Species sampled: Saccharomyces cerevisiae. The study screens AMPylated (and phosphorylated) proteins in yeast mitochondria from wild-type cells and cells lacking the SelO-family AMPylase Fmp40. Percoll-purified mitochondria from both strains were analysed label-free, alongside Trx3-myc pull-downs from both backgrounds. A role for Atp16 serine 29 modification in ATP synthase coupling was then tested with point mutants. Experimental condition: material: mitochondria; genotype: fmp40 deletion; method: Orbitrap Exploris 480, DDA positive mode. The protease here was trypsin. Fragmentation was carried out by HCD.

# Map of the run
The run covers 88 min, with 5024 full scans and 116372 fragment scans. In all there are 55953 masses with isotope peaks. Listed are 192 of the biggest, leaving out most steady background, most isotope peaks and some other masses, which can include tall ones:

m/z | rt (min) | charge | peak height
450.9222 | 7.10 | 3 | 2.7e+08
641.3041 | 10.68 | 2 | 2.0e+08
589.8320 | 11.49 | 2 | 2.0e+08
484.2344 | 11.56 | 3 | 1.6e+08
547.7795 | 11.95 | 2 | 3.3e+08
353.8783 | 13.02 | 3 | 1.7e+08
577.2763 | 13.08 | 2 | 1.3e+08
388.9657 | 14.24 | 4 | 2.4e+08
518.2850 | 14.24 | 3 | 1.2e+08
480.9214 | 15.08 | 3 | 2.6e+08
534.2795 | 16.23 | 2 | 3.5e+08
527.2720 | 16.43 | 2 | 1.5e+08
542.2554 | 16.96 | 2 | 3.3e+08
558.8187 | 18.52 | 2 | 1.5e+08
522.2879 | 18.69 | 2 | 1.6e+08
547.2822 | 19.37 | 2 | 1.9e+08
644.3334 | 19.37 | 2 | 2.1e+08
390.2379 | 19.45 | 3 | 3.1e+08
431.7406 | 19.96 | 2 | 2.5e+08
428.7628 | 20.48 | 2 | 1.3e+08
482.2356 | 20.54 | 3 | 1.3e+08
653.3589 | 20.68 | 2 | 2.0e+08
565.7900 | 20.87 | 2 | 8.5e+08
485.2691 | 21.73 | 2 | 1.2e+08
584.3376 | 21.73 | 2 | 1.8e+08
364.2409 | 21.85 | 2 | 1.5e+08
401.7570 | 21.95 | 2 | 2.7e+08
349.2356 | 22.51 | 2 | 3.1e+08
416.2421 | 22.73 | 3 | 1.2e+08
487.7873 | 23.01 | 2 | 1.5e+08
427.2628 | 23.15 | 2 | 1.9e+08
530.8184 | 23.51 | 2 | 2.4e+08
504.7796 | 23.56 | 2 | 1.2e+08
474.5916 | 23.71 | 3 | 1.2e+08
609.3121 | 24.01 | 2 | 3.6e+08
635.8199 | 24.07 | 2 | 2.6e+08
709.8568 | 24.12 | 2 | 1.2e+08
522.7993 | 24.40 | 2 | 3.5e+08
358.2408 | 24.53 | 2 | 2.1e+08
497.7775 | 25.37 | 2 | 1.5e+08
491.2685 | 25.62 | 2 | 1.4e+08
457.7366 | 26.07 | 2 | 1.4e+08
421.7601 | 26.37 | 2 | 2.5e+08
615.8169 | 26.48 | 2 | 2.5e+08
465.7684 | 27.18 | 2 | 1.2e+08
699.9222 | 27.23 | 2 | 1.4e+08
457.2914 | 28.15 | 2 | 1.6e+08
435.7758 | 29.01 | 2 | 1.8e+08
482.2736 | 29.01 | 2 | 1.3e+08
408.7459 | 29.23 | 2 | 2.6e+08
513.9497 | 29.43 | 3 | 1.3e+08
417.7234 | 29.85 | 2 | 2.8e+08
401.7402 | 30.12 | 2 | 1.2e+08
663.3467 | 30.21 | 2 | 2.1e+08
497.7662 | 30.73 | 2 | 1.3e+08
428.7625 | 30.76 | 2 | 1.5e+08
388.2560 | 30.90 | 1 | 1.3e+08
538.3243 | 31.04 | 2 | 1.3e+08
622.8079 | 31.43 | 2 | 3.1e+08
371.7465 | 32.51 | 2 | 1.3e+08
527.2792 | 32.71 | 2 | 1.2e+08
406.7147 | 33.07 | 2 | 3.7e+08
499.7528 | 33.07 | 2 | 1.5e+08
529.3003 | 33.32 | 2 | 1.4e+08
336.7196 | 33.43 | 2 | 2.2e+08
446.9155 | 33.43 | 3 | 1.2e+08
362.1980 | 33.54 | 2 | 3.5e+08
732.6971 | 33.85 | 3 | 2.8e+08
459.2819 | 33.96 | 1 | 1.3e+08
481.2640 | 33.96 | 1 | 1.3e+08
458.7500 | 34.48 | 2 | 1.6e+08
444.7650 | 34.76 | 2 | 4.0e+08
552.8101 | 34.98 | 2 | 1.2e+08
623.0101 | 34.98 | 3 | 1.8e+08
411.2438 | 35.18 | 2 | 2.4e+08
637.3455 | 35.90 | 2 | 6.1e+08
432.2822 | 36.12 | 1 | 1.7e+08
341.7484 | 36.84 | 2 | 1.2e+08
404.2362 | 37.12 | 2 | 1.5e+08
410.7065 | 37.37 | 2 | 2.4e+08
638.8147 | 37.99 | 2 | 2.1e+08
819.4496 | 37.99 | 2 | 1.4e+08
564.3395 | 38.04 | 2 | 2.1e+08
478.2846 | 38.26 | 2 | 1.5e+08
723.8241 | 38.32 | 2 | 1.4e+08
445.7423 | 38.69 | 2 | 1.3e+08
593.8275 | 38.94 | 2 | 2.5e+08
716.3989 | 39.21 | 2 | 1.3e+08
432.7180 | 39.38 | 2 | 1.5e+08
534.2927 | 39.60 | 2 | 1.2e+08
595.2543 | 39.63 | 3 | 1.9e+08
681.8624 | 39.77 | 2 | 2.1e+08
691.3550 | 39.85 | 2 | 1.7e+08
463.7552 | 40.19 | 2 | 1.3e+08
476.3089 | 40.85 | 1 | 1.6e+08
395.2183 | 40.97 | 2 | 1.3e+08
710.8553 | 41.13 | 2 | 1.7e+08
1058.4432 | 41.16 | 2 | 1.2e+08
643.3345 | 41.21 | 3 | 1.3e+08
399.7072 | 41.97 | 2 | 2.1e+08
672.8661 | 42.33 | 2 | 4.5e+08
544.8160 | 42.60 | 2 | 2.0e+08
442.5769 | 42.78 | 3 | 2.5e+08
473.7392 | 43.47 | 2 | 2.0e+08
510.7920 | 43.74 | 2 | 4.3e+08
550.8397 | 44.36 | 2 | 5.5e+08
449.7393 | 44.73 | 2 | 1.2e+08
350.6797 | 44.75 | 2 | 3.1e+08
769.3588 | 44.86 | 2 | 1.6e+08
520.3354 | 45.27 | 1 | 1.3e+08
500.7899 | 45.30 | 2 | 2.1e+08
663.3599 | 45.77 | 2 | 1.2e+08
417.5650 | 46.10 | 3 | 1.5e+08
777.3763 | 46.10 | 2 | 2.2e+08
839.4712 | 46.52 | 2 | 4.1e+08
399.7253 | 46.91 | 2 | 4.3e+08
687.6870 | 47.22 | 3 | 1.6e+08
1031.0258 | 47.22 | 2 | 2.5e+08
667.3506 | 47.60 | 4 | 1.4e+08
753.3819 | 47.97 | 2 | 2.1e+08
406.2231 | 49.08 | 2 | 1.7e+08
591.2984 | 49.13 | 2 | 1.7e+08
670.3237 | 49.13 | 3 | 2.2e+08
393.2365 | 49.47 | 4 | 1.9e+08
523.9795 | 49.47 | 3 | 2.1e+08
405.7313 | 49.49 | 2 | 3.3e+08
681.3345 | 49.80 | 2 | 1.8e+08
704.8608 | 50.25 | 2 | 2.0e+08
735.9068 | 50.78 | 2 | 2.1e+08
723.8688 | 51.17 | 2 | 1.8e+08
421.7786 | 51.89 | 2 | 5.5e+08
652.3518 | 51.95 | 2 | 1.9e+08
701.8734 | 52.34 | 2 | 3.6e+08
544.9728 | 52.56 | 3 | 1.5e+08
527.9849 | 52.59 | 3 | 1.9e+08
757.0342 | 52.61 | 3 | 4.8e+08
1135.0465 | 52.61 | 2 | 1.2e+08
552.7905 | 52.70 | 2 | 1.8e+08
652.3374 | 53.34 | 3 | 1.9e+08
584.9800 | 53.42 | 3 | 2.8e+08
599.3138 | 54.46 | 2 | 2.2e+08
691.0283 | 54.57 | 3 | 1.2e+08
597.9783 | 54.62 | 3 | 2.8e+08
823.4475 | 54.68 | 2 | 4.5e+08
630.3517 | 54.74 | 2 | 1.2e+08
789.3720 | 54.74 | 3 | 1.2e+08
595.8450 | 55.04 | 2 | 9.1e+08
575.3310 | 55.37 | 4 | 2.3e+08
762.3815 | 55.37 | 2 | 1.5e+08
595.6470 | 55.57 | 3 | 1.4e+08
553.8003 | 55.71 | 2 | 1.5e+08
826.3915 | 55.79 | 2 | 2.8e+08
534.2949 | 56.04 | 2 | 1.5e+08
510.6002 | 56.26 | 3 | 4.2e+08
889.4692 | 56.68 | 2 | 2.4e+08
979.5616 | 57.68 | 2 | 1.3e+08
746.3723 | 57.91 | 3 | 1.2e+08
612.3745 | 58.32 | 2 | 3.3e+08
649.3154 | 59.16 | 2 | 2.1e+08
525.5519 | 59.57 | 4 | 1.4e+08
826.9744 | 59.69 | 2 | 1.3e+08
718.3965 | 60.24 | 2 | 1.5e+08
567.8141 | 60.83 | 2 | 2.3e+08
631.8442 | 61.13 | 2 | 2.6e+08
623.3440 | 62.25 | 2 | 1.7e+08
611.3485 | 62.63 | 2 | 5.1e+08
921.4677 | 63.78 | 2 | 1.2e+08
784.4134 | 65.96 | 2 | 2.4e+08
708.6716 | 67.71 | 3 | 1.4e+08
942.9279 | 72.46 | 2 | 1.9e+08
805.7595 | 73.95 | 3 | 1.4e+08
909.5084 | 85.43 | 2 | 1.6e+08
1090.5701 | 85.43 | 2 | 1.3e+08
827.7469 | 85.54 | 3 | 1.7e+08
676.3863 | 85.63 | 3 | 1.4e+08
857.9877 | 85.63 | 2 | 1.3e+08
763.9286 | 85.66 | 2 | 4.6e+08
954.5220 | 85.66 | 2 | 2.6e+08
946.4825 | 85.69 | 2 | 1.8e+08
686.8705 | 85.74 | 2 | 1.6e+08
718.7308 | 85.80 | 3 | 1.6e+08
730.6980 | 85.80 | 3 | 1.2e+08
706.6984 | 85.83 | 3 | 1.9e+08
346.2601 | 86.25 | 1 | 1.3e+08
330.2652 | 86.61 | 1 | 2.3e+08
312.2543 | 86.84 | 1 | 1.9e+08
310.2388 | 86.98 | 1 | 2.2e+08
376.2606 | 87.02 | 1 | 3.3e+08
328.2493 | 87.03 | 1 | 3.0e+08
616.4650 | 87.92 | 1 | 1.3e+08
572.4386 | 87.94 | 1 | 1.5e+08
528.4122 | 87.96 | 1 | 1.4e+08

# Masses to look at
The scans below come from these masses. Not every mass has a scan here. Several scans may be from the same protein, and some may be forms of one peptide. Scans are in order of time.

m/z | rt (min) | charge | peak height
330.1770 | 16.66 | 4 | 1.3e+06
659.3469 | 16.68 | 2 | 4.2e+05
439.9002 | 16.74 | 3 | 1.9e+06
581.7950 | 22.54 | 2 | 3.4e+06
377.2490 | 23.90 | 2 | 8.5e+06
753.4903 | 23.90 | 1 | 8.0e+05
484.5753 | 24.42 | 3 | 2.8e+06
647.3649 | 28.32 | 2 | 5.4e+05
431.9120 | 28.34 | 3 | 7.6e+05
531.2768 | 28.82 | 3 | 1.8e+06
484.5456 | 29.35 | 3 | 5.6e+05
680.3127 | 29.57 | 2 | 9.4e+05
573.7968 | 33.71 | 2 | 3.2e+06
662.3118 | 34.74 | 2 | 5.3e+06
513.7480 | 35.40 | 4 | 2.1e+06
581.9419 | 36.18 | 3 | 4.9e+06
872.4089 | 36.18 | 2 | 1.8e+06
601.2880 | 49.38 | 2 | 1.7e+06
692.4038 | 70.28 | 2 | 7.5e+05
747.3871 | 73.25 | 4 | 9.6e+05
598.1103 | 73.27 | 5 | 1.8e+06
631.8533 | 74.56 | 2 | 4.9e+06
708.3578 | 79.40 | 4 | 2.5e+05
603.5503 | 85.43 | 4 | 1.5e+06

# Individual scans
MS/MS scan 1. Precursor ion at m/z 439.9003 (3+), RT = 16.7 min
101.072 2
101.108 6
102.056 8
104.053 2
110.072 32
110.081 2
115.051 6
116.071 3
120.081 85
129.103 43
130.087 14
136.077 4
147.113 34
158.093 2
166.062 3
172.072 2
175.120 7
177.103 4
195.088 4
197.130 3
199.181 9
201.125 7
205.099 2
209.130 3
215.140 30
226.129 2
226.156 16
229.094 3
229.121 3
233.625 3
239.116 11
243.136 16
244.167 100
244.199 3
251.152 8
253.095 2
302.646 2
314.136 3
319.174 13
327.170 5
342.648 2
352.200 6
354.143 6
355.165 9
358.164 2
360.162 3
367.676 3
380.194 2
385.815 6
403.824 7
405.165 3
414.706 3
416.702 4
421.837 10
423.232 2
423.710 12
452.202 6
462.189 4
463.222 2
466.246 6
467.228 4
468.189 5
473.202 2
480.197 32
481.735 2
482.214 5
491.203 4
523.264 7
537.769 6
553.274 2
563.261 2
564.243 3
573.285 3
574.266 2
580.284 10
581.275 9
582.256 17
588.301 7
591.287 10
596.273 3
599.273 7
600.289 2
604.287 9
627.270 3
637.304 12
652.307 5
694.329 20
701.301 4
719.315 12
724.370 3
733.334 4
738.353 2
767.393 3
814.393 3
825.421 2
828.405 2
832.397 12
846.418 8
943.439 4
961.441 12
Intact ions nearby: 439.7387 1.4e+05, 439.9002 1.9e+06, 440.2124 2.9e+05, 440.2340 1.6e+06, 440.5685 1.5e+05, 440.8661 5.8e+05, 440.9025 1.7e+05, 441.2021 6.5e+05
Putative peptide: LELHTHDIDPK, 99%
Labelled peaks: immonium K 101.108, immonium E 102.056, immonium H 110.072, y1-H2O 129.103, y1-NH3 130.087, y1 147.113, a2 215.140, y2-H2O 226.156, b2 243.136, y2 244.167, internal LHT 352.200, internal THD 354.143, internal ELH 380.194, b7-H2O^2+ 414.706, b7^2+ 423.710, internal THDI 467.228, y8^2+ 481.735, internal HTHD 491.203, b9^2+ 537.769, y6 724.370, y7 825.421, b7-H2O 828.405, b7 846.418
Probable second peptide in the scan: HGGGGGGFGGGGFGSR, charge 3, m/z 440.87; its peaks: y1 175.120, b2 195.088, y3 319.174, y4 466.246, b7 480.197, y5 523.264, y6 580.284, b8 627.270, y8 694.329

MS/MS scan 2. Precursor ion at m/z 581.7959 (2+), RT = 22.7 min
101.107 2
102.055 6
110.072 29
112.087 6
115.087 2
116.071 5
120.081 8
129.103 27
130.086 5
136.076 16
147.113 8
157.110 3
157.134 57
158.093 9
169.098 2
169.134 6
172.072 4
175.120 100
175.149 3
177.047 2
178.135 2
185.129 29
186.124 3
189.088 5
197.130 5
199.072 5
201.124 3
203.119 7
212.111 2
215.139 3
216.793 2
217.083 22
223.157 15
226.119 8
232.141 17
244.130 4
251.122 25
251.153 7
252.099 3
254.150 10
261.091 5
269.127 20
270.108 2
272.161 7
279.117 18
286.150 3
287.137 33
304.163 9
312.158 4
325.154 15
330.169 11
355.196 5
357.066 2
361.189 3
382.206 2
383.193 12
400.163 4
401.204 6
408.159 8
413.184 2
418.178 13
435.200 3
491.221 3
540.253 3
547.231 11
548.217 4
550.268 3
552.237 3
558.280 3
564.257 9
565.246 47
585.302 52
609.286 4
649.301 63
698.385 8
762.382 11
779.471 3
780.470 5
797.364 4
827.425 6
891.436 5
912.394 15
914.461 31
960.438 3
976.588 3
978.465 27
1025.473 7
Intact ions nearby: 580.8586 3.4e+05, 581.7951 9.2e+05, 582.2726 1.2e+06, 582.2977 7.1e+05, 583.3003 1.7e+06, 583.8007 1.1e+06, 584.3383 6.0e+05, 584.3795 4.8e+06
Putative peptide: ALSEIPM(ox)TER, 99%
Labelled peaks: immonium E 102.055, immonium R-NH3 112.087, y1-H2O 157.110, a2 157.134, y1-NH3 158.093, y1 175.120, b2 185.129, internal SE-CO 189.088, internal SE-H2O 199.072, internal LS 201.124, internal SE 217.083, b3-H2O 254.150, b3 272.161, y2-H2O 286.150, y2-NH3 287.137, y2 304.163, internal LSE-H2O 312.158, y5^2+ 325.154, internal LSE 330.169, b4-H2O 383.193, b4 401.204, y5-CH4SO 585.302, y5 649.301, y6-CH4SO 698.385, y6 762.382, y7-CH4SO 827.425, y7 891.436, y8-CH4SO 914.461, y8-H2O 960.438, y8 978.465

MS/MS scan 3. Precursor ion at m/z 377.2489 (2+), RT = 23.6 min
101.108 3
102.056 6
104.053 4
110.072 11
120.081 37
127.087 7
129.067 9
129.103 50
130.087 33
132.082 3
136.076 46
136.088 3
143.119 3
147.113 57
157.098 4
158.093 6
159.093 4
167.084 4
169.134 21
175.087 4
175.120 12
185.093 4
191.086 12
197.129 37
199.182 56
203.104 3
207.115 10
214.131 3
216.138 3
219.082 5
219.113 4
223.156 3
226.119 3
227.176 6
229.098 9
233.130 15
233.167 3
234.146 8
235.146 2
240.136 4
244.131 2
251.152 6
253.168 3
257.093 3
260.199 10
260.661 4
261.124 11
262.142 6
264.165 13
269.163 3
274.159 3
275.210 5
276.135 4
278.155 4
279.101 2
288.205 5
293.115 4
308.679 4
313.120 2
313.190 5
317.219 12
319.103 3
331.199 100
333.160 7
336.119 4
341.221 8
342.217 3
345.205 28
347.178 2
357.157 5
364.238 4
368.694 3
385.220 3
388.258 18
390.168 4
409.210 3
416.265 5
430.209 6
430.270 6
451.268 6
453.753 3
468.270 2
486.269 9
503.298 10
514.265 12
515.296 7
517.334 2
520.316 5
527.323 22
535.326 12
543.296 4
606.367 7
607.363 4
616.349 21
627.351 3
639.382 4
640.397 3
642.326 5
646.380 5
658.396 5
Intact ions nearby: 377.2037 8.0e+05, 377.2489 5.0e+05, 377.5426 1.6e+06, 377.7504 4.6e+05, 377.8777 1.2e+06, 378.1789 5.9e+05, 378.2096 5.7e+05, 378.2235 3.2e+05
Putative peptide: LLPVPSK, 98%
Labelled peaks: immonium K 101.108, y1-H2O 129.103, y1-NH3 130.087, y1 147.113, a2 199.182, y2-H2O 216.138, b2 227.176, y2 234.146, y5^2+ 264.165, y3-H2O 313.190, y3 331.199, y4 430.270, y5 527.323

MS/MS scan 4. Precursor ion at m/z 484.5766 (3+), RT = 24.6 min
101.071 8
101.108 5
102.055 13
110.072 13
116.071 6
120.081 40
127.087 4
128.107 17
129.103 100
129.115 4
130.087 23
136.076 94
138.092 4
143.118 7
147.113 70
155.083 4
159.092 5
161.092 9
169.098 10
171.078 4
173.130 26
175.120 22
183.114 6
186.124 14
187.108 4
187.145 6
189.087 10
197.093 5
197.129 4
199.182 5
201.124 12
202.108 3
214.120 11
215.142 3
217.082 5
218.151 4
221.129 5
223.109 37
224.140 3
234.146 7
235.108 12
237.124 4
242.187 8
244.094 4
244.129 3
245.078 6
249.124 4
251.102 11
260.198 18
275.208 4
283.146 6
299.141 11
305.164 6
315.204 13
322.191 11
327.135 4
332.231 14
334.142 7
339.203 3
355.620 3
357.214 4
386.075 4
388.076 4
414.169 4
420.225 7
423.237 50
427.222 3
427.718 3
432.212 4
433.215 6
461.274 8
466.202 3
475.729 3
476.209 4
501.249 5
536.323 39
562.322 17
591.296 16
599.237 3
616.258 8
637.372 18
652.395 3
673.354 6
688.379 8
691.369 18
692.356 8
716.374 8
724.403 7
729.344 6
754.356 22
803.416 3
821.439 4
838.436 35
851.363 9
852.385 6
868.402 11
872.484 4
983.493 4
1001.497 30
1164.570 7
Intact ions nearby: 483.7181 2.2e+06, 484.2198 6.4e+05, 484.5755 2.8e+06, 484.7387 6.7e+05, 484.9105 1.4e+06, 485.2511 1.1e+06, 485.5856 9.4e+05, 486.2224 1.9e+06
Putative peptide: VTSYYFETEGKK, 99%
Labelled peaks: immonium K 101.108, immonium E 102.055, immonium F 120.081, y1-H2O 129.103, y1-NH3 130.087, immonium Y 136.076, y1 147.113, a2 173.130, b2-H2O 183.114, b2 201.124, y2 275.208, y3-NH3 315.204, y3 332.231, internal SYY 414.169, b4-H2O 433.215, y4 461.274, y8^2+ 501.249, y5 562.322, y6-H2O 673.354, y6 691.369, y7 838.436, y8-H2O 983.493, y8 1001.497, y9 1164.570

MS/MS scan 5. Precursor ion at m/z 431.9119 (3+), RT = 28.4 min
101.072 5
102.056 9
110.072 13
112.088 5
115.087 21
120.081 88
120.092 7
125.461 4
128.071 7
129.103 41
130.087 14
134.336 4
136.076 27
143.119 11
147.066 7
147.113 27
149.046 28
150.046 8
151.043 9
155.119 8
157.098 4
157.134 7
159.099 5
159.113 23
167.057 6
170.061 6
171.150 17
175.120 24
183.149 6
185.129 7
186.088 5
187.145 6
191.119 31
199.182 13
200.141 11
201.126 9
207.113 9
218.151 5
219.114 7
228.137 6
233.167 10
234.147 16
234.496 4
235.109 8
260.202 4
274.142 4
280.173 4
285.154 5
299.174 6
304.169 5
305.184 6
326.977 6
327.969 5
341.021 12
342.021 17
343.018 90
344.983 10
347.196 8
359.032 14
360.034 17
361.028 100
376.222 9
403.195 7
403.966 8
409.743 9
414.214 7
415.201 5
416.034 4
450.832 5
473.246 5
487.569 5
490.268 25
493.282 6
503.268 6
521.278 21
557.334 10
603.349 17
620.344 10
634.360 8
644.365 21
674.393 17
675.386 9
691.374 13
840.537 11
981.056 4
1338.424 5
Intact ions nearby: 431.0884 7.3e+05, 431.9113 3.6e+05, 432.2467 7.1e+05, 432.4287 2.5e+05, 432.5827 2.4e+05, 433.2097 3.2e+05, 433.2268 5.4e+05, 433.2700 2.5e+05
Putative peptide: KSSFAVALNAASK, 99%
Labelled peaks: immonium F 120.081, y1-H2O 129.103, y1-NH3 130.087, y1 147.113, y2 234.147, b3-H2O 285.154, internal ALN 299.174, y3 305.184, y4 376.222, y5-NH3 473.246, y5 490.268, a5 493.282, b5-H2O 503.268, b5 521.278, y6 603.349, b6 620.344, y7 674.393, b7 691.374

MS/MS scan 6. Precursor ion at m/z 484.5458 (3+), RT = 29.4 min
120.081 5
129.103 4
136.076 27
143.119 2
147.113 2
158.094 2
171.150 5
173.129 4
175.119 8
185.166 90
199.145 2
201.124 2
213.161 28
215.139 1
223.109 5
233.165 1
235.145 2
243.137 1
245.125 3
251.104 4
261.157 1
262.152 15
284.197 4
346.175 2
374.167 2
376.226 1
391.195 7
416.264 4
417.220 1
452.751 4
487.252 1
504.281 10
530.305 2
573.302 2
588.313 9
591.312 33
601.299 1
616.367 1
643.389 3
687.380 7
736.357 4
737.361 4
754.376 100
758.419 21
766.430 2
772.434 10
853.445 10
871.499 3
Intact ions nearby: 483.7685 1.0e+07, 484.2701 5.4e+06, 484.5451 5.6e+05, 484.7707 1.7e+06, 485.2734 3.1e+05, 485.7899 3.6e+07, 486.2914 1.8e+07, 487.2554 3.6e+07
Putative peptide: AHDM(ox)QAYDLESR, 60%
Labelled peaks: immonium Y 136.076, y1-NH3 158.094, y1 175.119, y2-NH3 245.125, y2 262.152, y3-NH3 374.167, y3 391.195, y4-NH3 487.252, y4 504.281, y5-H2O 601.299

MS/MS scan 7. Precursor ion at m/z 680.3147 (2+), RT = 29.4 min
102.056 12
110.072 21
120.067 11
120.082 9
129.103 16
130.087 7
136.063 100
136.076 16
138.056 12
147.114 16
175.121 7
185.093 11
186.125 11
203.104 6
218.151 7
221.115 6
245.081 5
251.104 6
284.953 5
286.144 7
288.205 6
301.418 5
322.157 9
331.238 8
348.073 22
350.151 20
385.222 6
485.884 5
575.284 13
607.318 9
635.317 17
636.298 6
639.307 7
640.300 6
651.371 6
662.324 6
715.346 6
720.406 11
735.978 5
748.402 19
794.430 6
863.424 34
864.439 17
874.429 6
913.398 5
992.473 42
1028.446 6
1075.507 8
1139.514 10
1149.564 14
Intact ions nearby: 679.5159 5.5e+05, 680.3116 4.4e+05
Putative peptide: RIDSYIDEM(ox)TT, 99%
Labelled peaks: y1-H2O 102.056, y1 120.067, immonium Y 136.076, y2-H2O 203.104, y2 221.115, b3 385.222, b5 635.317, a6 720.406, b6 748.402, b7 863.424, b8 992.473, b9-CH4SO 1075.507, b9 1139.514

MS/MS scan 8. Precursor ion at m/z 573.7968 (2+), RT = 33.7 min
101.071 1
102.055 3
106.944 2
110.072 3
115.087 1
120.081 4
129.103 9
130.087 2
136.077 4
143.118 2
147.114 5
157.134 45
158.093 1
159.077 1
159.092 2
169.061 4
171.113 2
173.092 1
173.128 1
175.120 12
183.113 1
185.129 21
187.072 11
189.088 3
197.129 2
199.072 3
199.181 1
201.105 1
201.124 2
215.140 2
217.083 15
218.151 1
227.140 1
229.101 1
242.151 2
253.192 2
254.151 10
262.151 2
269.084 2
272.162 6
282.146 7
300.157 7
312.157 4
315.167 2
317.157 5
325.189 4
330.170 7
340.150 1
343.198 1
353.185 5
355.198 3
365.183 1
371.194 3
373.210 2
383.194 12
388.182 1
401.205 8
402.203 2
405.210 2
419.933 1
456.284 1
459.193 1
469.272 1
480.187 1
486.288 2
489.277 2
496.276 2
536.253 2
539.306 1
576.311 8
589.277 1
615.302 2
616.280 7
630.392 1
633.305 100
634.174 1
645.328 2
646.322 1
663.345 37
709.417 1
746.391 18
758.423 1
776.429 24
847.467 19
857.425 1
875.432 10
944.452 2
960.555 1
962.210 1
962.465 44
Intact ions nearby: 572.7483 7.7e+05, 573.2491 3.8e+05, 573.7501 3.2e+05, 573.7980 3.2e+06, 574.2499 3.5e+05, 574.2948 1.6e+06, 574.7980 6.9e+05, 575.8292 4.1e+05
Relative to scan 2, this peptide measures about 16.00 Da lighter. Recurring here: scan 2's b2, b3, b4 and y1. Moved by the same mass, divided by the ion's charge: scan 2's y5 to 633.305, y5^2+ to 317.157, y6 to 746.391, y7 to 875.432, y8 to 962.465.
Putative peptide: ALSEIPMTER, 99%
Labelled peaks: immonium E 102.055, a2 157.134, y1-NH3 158.093, internal LS-CO 173.128, y1 175.120, internal LS-H2O 183.113, b2 185.129, internal SE-CO 189.088, internal SE-H2O 199.072, internal PM-CO 201.105, internal LS 201.124, internal SE 217.083, internal PM 229.101, b3-H2O 254.151, b3 272.162, internal LSE-H2O 312.157, y5^2+ 317.157, internal LSE 330.170, y6-NH3^2+ 365.183, a4 373.210, b4-H2O 383.194, y3-NH3 388.182, b4 401.205, y3 405.210, internal PMTE 459.193, b5-H2O 496.276, y4 536.253, y5-NH3 616.280, y5 633.305, y6 746.391, y7-H2O 857.425, y7 875.432, y8-H2O 944.452, y8 962.465

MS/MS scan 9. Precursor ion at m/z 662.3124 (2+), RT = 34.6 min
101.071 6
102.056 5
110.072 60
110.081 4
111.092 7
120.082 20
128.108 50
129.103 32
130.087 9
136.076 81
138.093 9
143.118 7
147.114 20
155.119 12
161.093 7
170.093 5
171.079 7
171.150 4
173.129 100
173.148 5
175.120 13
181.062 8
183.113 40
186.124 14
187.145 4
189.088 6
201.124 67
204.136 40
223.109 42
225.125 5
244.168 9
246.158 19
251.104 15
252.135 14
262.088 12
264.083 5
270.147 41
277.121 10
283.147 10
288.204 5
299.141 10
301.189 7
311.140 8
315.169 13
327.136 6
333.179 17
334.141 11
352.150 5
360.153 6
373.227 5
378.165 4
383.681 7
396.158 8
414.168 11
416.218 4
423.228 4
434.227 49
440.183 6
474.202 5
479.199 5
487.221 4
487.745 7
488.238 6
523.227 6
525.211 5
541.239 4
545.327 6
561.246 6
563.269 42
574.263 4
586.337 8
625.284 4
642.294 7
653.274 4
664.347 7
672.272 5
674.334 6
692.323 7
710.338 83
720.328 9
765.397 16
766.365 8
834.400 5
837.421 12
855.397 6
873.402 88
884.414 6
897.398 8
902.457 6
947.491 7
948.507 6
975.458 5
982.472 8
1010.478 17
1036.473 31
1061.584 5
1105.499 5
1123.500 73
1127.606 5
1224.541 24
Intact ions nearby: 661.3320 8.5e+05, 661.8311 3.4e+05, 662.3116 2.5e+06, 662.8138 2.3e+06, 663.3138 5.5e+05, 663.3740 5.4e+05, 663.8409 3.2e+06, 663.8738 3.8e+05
Relative to scan 4, the neutral mass is about 128.10 Da lighter. Shared peaks include scan 4's b2 and y1. Shifted by that mass: scan 4's y3 to 204.136 (y2 here), y4 to 333.179 (y3 here), y5 to 434.227 (y4 here), y6 to 563.269 (y5 here), y7 to 710.338 (y6 here).
Putative peptide: VTSYYFETEGK, 99%
Labelled peaks: immonium E 102.056, immonium F 120.082, y1-H2O 129.103, y1-NH3 130.087, immonium Y 136.076, y1 147.114, internal TS-CO 161.093, a2 173.129, b2-H2O 183.113, y2-H2O 186.124, internal TS 189.088, b2 201.124, y2 204.136, internal SY-CO 223.109, internal SY 251.104, b3-H2O 270.147, internal FE 277.121, internal YF-CO 283.147, internal YY-CO 299.141, internal YF 311.140, y3-H2O 315.169, internal YY 327.136, y3 333.179, internal TSY-H2O 334.141, internal TSY 352.150, internal SYY-H2O 396.158, internal SYY 414.168, y4-H2O 416.218, y4 434.227, internal YFE 440.183, internal YYF 474.202, y5 563.269, y6-H2O 692.323, y6 710.338, y7-H2O 855.397, y7 873.402, y8 1036.473, y9-H2O 1105.499, y9 1123.500, y10 1224.541

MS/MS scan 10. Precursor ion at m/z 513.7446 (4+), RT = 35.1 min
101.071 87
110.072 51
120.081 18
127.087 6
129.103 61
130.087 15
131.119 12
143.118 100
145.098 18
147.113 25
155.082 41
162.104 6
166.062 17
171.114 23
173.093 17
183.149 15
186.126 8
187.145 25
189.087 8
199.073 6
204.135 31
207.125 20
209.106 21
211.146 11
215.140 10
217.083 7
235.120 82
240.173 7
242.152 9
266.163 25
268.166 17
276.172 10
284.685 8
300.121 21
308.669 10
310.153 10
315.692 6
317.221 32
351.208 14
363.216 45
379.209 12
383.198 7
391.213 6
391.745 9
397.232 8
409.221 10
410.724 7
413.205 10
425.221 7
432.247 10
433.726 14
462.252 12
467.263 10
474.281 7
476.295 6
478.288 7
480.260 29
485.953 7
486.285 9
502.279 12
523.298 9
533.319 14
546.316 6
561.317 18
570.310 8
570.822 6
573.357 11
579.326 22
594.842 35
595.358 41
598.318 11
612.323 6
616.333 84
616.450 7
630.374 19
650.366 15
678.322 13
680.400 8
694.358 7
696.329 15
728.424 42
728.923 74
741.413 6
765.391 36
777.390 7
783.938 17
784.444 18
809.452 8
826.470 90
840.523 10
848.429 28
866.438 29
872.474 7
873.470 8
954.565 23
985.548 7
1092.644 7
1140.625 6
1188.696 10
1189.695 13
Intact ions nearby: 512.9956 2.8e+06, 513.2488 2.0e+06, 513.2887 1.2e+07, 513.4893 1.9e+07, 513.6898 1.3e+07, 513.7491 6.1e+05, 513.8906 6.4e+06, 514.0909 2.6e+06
Putative peptide: no reliable match

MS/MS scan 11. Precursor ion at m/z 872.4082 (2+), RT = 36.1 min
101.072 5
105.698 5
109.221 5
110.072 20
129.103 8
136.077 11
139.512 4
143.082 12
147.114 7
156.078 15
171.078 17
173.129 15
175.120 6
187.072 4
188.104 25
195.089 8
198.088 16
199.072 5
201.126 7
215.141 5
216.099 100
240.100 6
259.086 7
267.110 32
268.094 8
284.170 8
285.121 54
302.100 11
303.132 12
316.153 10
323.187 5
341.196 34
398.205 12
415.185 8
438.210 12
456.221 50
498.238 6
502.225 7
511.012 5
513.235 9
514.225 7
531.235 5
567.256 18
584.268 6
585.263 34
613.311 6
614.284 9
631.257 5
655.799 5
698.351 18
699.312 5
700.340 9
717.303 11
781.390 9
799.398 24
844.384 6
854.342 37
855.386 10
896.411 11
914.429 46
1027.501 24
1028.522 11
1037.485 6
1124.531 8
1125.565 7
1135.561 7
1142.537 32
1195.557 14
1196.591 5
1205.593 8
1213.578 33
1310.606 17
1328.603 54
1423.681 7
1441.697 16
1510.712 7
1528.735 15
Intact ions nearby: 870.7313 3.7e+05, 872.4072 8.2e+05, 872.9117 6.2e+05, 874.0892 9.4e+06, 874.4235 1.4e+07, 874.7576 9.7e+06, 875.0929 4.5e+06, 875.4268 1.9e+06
Putative peptide: NTSIDADIDTIEN(deam)GHK, 99%
Labelled peaks: immonium H 110.072, y1-H2O 129.103, y1 147.114, internal SI-CO 173.129, internal DA 187.072, a2 188.104, internal GH 195.089, b2-H2O 198.088, b2-NH3 199.072, internal SI 201.126, internal TI 215.141, b2 216.099, y2 284.170, b3-H2O 285.121, internal DAD 302.100, b3 303.132, internal SID 316.153, y3-H2O 323.187, y3 341.196, b4-H2O 398.205, internal IDAD 415.185, y4-H2O 438.210, y4 456.221, b5-H2O 513.235, b5 531.235, y5-H2O 567.256, b6-H2O 584.268, y5 585.263, y12-H2O^2+ 655.799, y6 698.351, b7 717.303, y7-H2O 781.390, y7 799.398, y8-H2O 896.411, y8 914.429, y9 1027.501, y10-H2O 1124.531, y10 1142.537, y11-H2O 1195.557, y11 1213.578, y12-H2O 1310.606, y12 1328.603, y13-H2O 1423.681, y13 1441.697, y14-H2O 1510.712, y14 1528.735

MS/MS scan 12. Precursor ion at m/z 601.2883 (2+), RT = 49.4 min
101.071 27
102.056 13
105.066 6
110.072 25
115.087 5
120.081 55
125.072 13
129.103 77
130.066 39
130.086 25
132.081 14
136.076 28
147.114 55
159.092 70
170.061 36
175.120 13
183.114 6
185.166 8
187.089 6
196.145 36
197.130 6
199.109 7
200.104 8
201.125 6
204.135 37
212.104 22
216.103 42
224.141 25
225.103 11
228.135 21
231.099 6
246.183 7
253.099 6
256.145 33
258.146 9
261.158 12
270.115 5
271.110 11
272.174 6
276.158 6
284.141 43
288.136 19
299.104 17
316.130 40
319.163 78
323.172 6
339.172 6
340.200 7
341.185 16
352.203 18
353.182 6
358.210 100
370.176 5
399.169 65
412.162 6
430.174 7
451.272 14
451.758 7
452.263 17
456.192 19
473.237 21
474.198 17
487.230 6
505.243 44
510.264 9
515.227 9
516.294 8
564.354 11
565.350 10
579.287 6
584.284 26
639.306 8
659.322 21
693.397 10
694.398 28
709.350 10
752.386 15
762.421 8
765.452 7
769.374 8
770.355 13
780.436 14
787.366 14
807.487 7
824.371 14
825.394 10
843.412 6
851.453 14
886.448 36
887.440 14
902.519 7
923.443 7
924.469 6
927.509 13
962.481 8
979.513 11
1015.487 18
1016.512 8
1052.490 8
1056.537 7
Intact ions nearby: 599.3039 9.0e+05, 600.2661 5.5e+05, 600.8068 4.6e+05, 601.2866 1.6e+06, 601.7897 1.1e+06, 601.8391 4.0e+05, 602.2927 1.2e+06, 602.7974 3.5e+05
Putative peptide: WEVQWDPNK, 99%
Labelled peaks: immonium Q 101.071, immonium E 102.056, y1-H2O 129.103, y1-NH3 130.086, y1 147.114, immonium W 159.092, y2 261.158, a2 288.136, b2 316.130, y3-H2O 340.200, y3-NH3 341.185, y3 358.210, internal WDP 399.169, internal QWD 430.174, y4 473.237, y5 659.322, y6-H2O 769.374, y6-NH3 770.355, y6 787.366, y7 886.448, y8 1015.487

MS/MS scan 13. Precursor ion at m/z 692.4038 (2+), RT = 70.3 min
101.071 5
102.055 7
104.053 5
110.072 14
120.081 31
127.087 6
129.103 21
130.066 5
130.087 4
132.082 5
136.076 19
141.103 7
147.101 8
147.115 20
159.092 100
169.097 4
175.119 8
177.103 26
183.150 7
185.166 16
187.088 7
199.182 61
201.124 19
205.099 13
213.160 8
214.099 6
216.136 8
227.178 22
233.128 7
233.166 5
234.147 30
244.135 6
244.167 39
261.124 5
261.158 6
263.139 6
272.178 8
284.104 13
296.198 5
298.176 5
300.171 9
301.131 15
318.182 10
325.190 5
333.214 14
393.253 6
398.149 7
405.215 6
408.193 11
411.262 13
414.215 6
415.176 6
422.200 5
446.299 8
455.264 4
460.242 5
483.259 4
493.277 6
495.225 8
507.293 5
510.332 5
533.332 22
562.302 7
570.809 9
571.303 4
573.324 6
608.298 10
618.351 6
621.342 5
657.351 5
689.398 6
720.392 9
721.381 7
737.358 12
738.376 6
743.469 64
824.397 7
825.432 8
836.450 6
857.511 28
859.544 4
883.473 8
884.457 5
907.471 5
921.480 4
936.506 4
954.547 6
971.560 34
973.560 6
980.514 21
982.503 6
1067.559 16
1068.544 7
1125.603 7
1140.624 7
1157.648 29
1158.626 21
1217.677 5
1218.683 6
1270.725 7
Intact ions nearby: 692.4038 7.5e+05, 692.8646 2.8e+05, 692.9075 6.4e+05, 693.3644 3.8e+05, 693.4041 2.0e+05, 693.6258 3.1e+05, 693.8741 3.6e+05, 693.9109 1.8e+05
Putative peptide: ILWNNPISLVSK, 99%
Labelled peaks: y1-H2O 129.103, y1-NH3 130.087, y1 147.115, immonium W 159.092, internal LV-CO 185.166, a2 199.182, internal IS 201.124, internal LV 213.160, y2-H2O 216.136, b2 227.178, y2 234.147, internal LW-CO 272.178, internal PIS 298.176, internal LW 300.171, internal WN 301.131, internal NPI 325.190, y3 333.214, internal PISL 411.262, internal LWN 414.215, internal WNN 415.176, y4 446.299, internal PISLV 510.332, y5 533.332, y10-NH3^2+ 570.809, b6-H2O 720.392, b6-NH3 721.381, y7 743.469, y8 857.511, b8-NH3 921.480, y9-NH3 954.547, y9 971.560, y10-NH3 1140.624, y10 1157.648, y11 1270.725

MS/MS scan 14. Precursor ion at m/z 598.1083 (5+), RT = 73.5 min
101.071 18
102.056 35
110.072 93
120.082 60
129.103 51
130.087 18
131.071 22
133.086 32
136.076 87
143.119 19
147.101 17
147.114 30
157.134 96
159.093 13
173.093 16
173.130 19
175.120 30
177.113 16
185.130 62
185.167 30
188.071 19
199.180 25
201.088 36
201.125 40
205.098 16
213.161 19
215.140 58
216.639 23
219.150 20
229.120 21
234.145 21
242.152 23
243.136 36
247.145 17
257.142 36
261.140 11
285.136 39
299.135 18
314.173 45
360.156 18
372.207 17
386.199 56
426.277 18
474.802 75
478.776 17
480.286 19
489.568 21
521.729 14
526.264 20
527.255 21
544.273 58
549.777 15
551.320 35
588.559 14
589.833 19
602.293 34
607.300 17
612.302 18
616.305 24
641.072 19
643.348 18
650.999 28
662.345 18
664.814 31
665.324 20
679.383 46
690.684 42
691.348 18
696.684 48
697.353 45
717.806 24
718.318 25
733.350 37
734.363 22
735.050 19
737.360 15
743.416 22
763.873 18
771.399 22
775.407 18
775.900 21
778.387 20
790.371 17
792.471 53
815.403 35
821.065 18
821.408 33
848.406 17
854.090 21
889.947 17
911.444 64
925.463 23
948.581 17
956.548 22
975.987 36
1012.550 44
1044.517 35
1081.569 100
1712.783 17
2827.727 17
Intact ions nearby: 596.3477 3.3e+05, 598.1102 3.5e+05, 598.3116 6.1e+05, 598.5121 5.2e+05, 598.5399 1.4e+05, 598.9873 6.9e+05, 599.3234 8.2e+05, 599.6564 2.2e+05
Putative peptide: LAEIVEMIHTASLLHDDVIDHSDTRR, 99%
Labelled peaks: immonium E 102.056, immonium H 110.072, a2 157.134, y1 175.120, b2 185.130, y3^2+ 216.639, b3 314.173, y6^2+ 386.199, y9^2+ 549.777, y10^2+ 607.300, y5-H2O 616.305, y17^3+ 650.999, y11^2+ 664.814, y18^3+ 696.684, y12^2+ 733.350, y19^3+ 734.363, y6 771.399, y21^3+ 821.065, y22^3+ 854.090, y15^2+ 889.947, y16^2+ 925.463, y17^2+ 975.987, y18^2+ 1044.517

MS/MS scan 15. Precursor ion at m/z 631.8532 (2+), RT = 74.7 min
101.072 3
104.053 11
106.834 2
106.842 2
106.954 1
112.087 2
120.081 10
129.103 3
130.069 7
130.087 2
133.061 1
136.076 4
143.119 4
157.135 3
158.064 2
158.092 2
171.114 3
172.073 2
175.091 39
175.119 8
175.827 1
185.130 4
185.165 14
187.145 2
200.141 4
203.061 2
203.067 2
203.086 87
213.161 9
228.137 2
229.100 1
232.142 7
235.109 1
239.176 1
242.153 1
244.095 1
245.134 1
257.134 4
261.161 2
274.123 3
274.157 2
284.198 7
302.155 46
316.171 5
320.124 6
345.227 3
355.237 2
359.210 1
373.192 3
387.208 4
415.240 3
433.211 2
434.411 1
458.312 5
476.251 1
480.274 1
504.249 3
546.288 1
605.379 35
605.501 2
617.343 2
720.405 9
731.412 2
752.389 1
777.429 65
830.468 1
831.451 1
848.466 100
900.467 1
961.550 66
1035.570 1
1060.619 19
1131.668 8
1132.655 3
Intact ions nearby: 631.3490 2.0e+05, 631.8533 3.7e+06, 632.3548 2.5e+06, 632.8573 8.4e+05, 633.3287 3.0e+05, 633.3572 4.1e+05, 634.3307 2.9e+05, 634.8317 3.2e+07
Putative peptide: MAVLAGDFLLGR, 99%
Labelled peaks: immonium M 104.053, immonium R-NH3 112.087, immonium F 120.081, internal AV-CO 143.119, internal LA-CO 157.135, y1-NH3 158.092, internal AV 171.114, a2 175.091, y1 175.119, internal LA 185.130, internal VL-CO 185.165, b2 203.086, internal VL 213.161, y2 232.142, internal LAG 242.153, internal AGD 244.095, internal FL 261.161, a3 274.157, internal AVL 284.198, b3 302.155, internal GDF 320.124, y3 345.227, internal AVLA 355.237, b4 415.240, internal GDFL 433.211, y4 458.312, y5 605.379, y6 720.405, y7 777.429, y8 848.466, b9-H2O 900.467, y9 961.550, y10 1060.619, y11 1131.668

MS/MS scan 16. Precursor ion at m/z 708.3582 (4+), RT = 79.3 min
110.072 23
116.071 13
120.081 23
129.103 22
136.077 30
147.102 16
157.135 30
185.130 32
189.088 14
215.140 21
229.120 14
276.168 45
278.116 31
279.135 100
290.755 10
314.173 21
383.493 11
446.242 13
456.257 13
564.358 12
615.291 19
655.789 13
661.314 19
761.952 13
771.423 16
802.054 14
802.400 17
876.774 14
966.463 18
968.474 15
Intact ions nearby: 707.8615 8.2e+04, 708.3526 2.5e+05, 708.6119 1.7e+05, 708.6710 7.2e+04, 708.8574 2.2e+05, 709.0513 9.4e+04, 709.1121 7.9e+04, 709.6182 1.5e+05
Relative to scan 14, this peptide measures about 156.10 Da lighter. Shared peaks include that scan's b2 and b3. Moved by the same mass, divided by the ion's charge: that scan's y6 to 615.291 (y5 here), y18^2+ to 966.463 (y17^2+ here), y22^3+ to 802.054 (y21^3+ here).
Putative peptide: LAEIVEMIHTASLLHDDVIDHSDTR, 90%
Labelled peaks: immonium H 110.072, a2 157.135, b2 185.130, y2 276.168, b3 314.173, y5 615.291, y21^3+ 802.054, y17^2+ 966.463

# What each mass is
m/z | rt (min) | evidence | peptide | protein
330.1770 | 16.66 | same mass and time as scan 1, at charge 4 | LELHTHDIDPK | YHL018W
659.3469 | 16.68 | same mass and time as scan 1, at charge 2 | LELHTHDIDPK | YHL018W
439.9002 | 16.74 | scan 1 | LELHTHDIDPK | YHL018W
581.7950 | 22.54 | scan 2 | ALSEIPM(ox)TER | COQ1
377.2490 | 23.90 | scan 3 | LLPVPSK | COQ1 (or a close relative)
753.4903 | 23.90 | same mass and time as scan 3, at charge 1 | LLPVPSK | COQ1 (or a close relative)
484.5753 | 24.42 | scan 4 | VTSYYFETEGKK | COQ1
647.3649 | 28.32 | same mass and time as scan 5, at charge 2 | KSSFAVALNAASK | COQ1
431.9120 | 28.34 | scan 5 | KSSFAVALNAASK | COQ1
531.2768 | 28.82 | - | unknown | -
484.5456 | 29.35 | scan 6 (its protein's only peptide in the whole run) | AHDM(ox)QAYDLESR (uncertain) | Conserved protein (A6ZZY7), if the peptide is right (rests on one peptide)
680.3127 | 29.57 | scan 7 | RIDSYIDEM(ox)TT | YHL018W
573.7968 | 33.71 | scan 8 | ALSEIPMTER | COQ1
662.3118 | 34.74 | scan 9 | VTSYYFETEGK | COQ1
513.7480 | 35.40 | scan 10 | unknown | -
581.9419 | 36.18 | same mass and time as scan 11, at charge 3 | NTSIDADIDTIEN(deam)GHK | COQ1
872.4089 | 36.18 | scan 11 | NTSIDADIDTIEN(deam)GHK | COQ1
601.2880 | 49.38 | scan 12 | WEVQWDPNK | YHL018W
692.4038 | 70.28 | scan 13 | ILWNNPISLVSK | COQ1
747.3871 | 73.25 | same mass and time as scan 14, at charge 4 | LAEIVEMIHTASLLHDDVIDHSDTRR | COQ1
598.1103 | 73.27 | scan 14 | LAEIVEMIHTASLLHDDVIDHSDTRR | COQ1
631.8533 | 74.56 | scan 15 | MAVLAGDFLLGR | COQ1
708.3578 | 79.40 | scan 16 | LAEIVEMIHTASLLHDDVIDHSDTR | COQ1
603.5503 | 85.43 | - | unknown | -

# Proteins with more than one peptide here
- Scans 1, 7 and 12: 3 peptides of Putative pterin-4-alpha-carbinolamine dehydratase (YHL018W, P38744). These scans cover residues 28-36, 83-93 and 110-120 of its 120 residues.
- Scans 2, 3, 4, 5, 8, 9, 11, 13, 14, 15 and 16: 10 peptides of Hexaprenyl pyrophosphate synthase, mitochondrial (COQ1, P18900). These scans cover residues 22-34, 40-51, 74-85, 97-106, 178-203, 216-227 and 261-283 of its 473 residues. 1 of the peptides could also come from a close relative.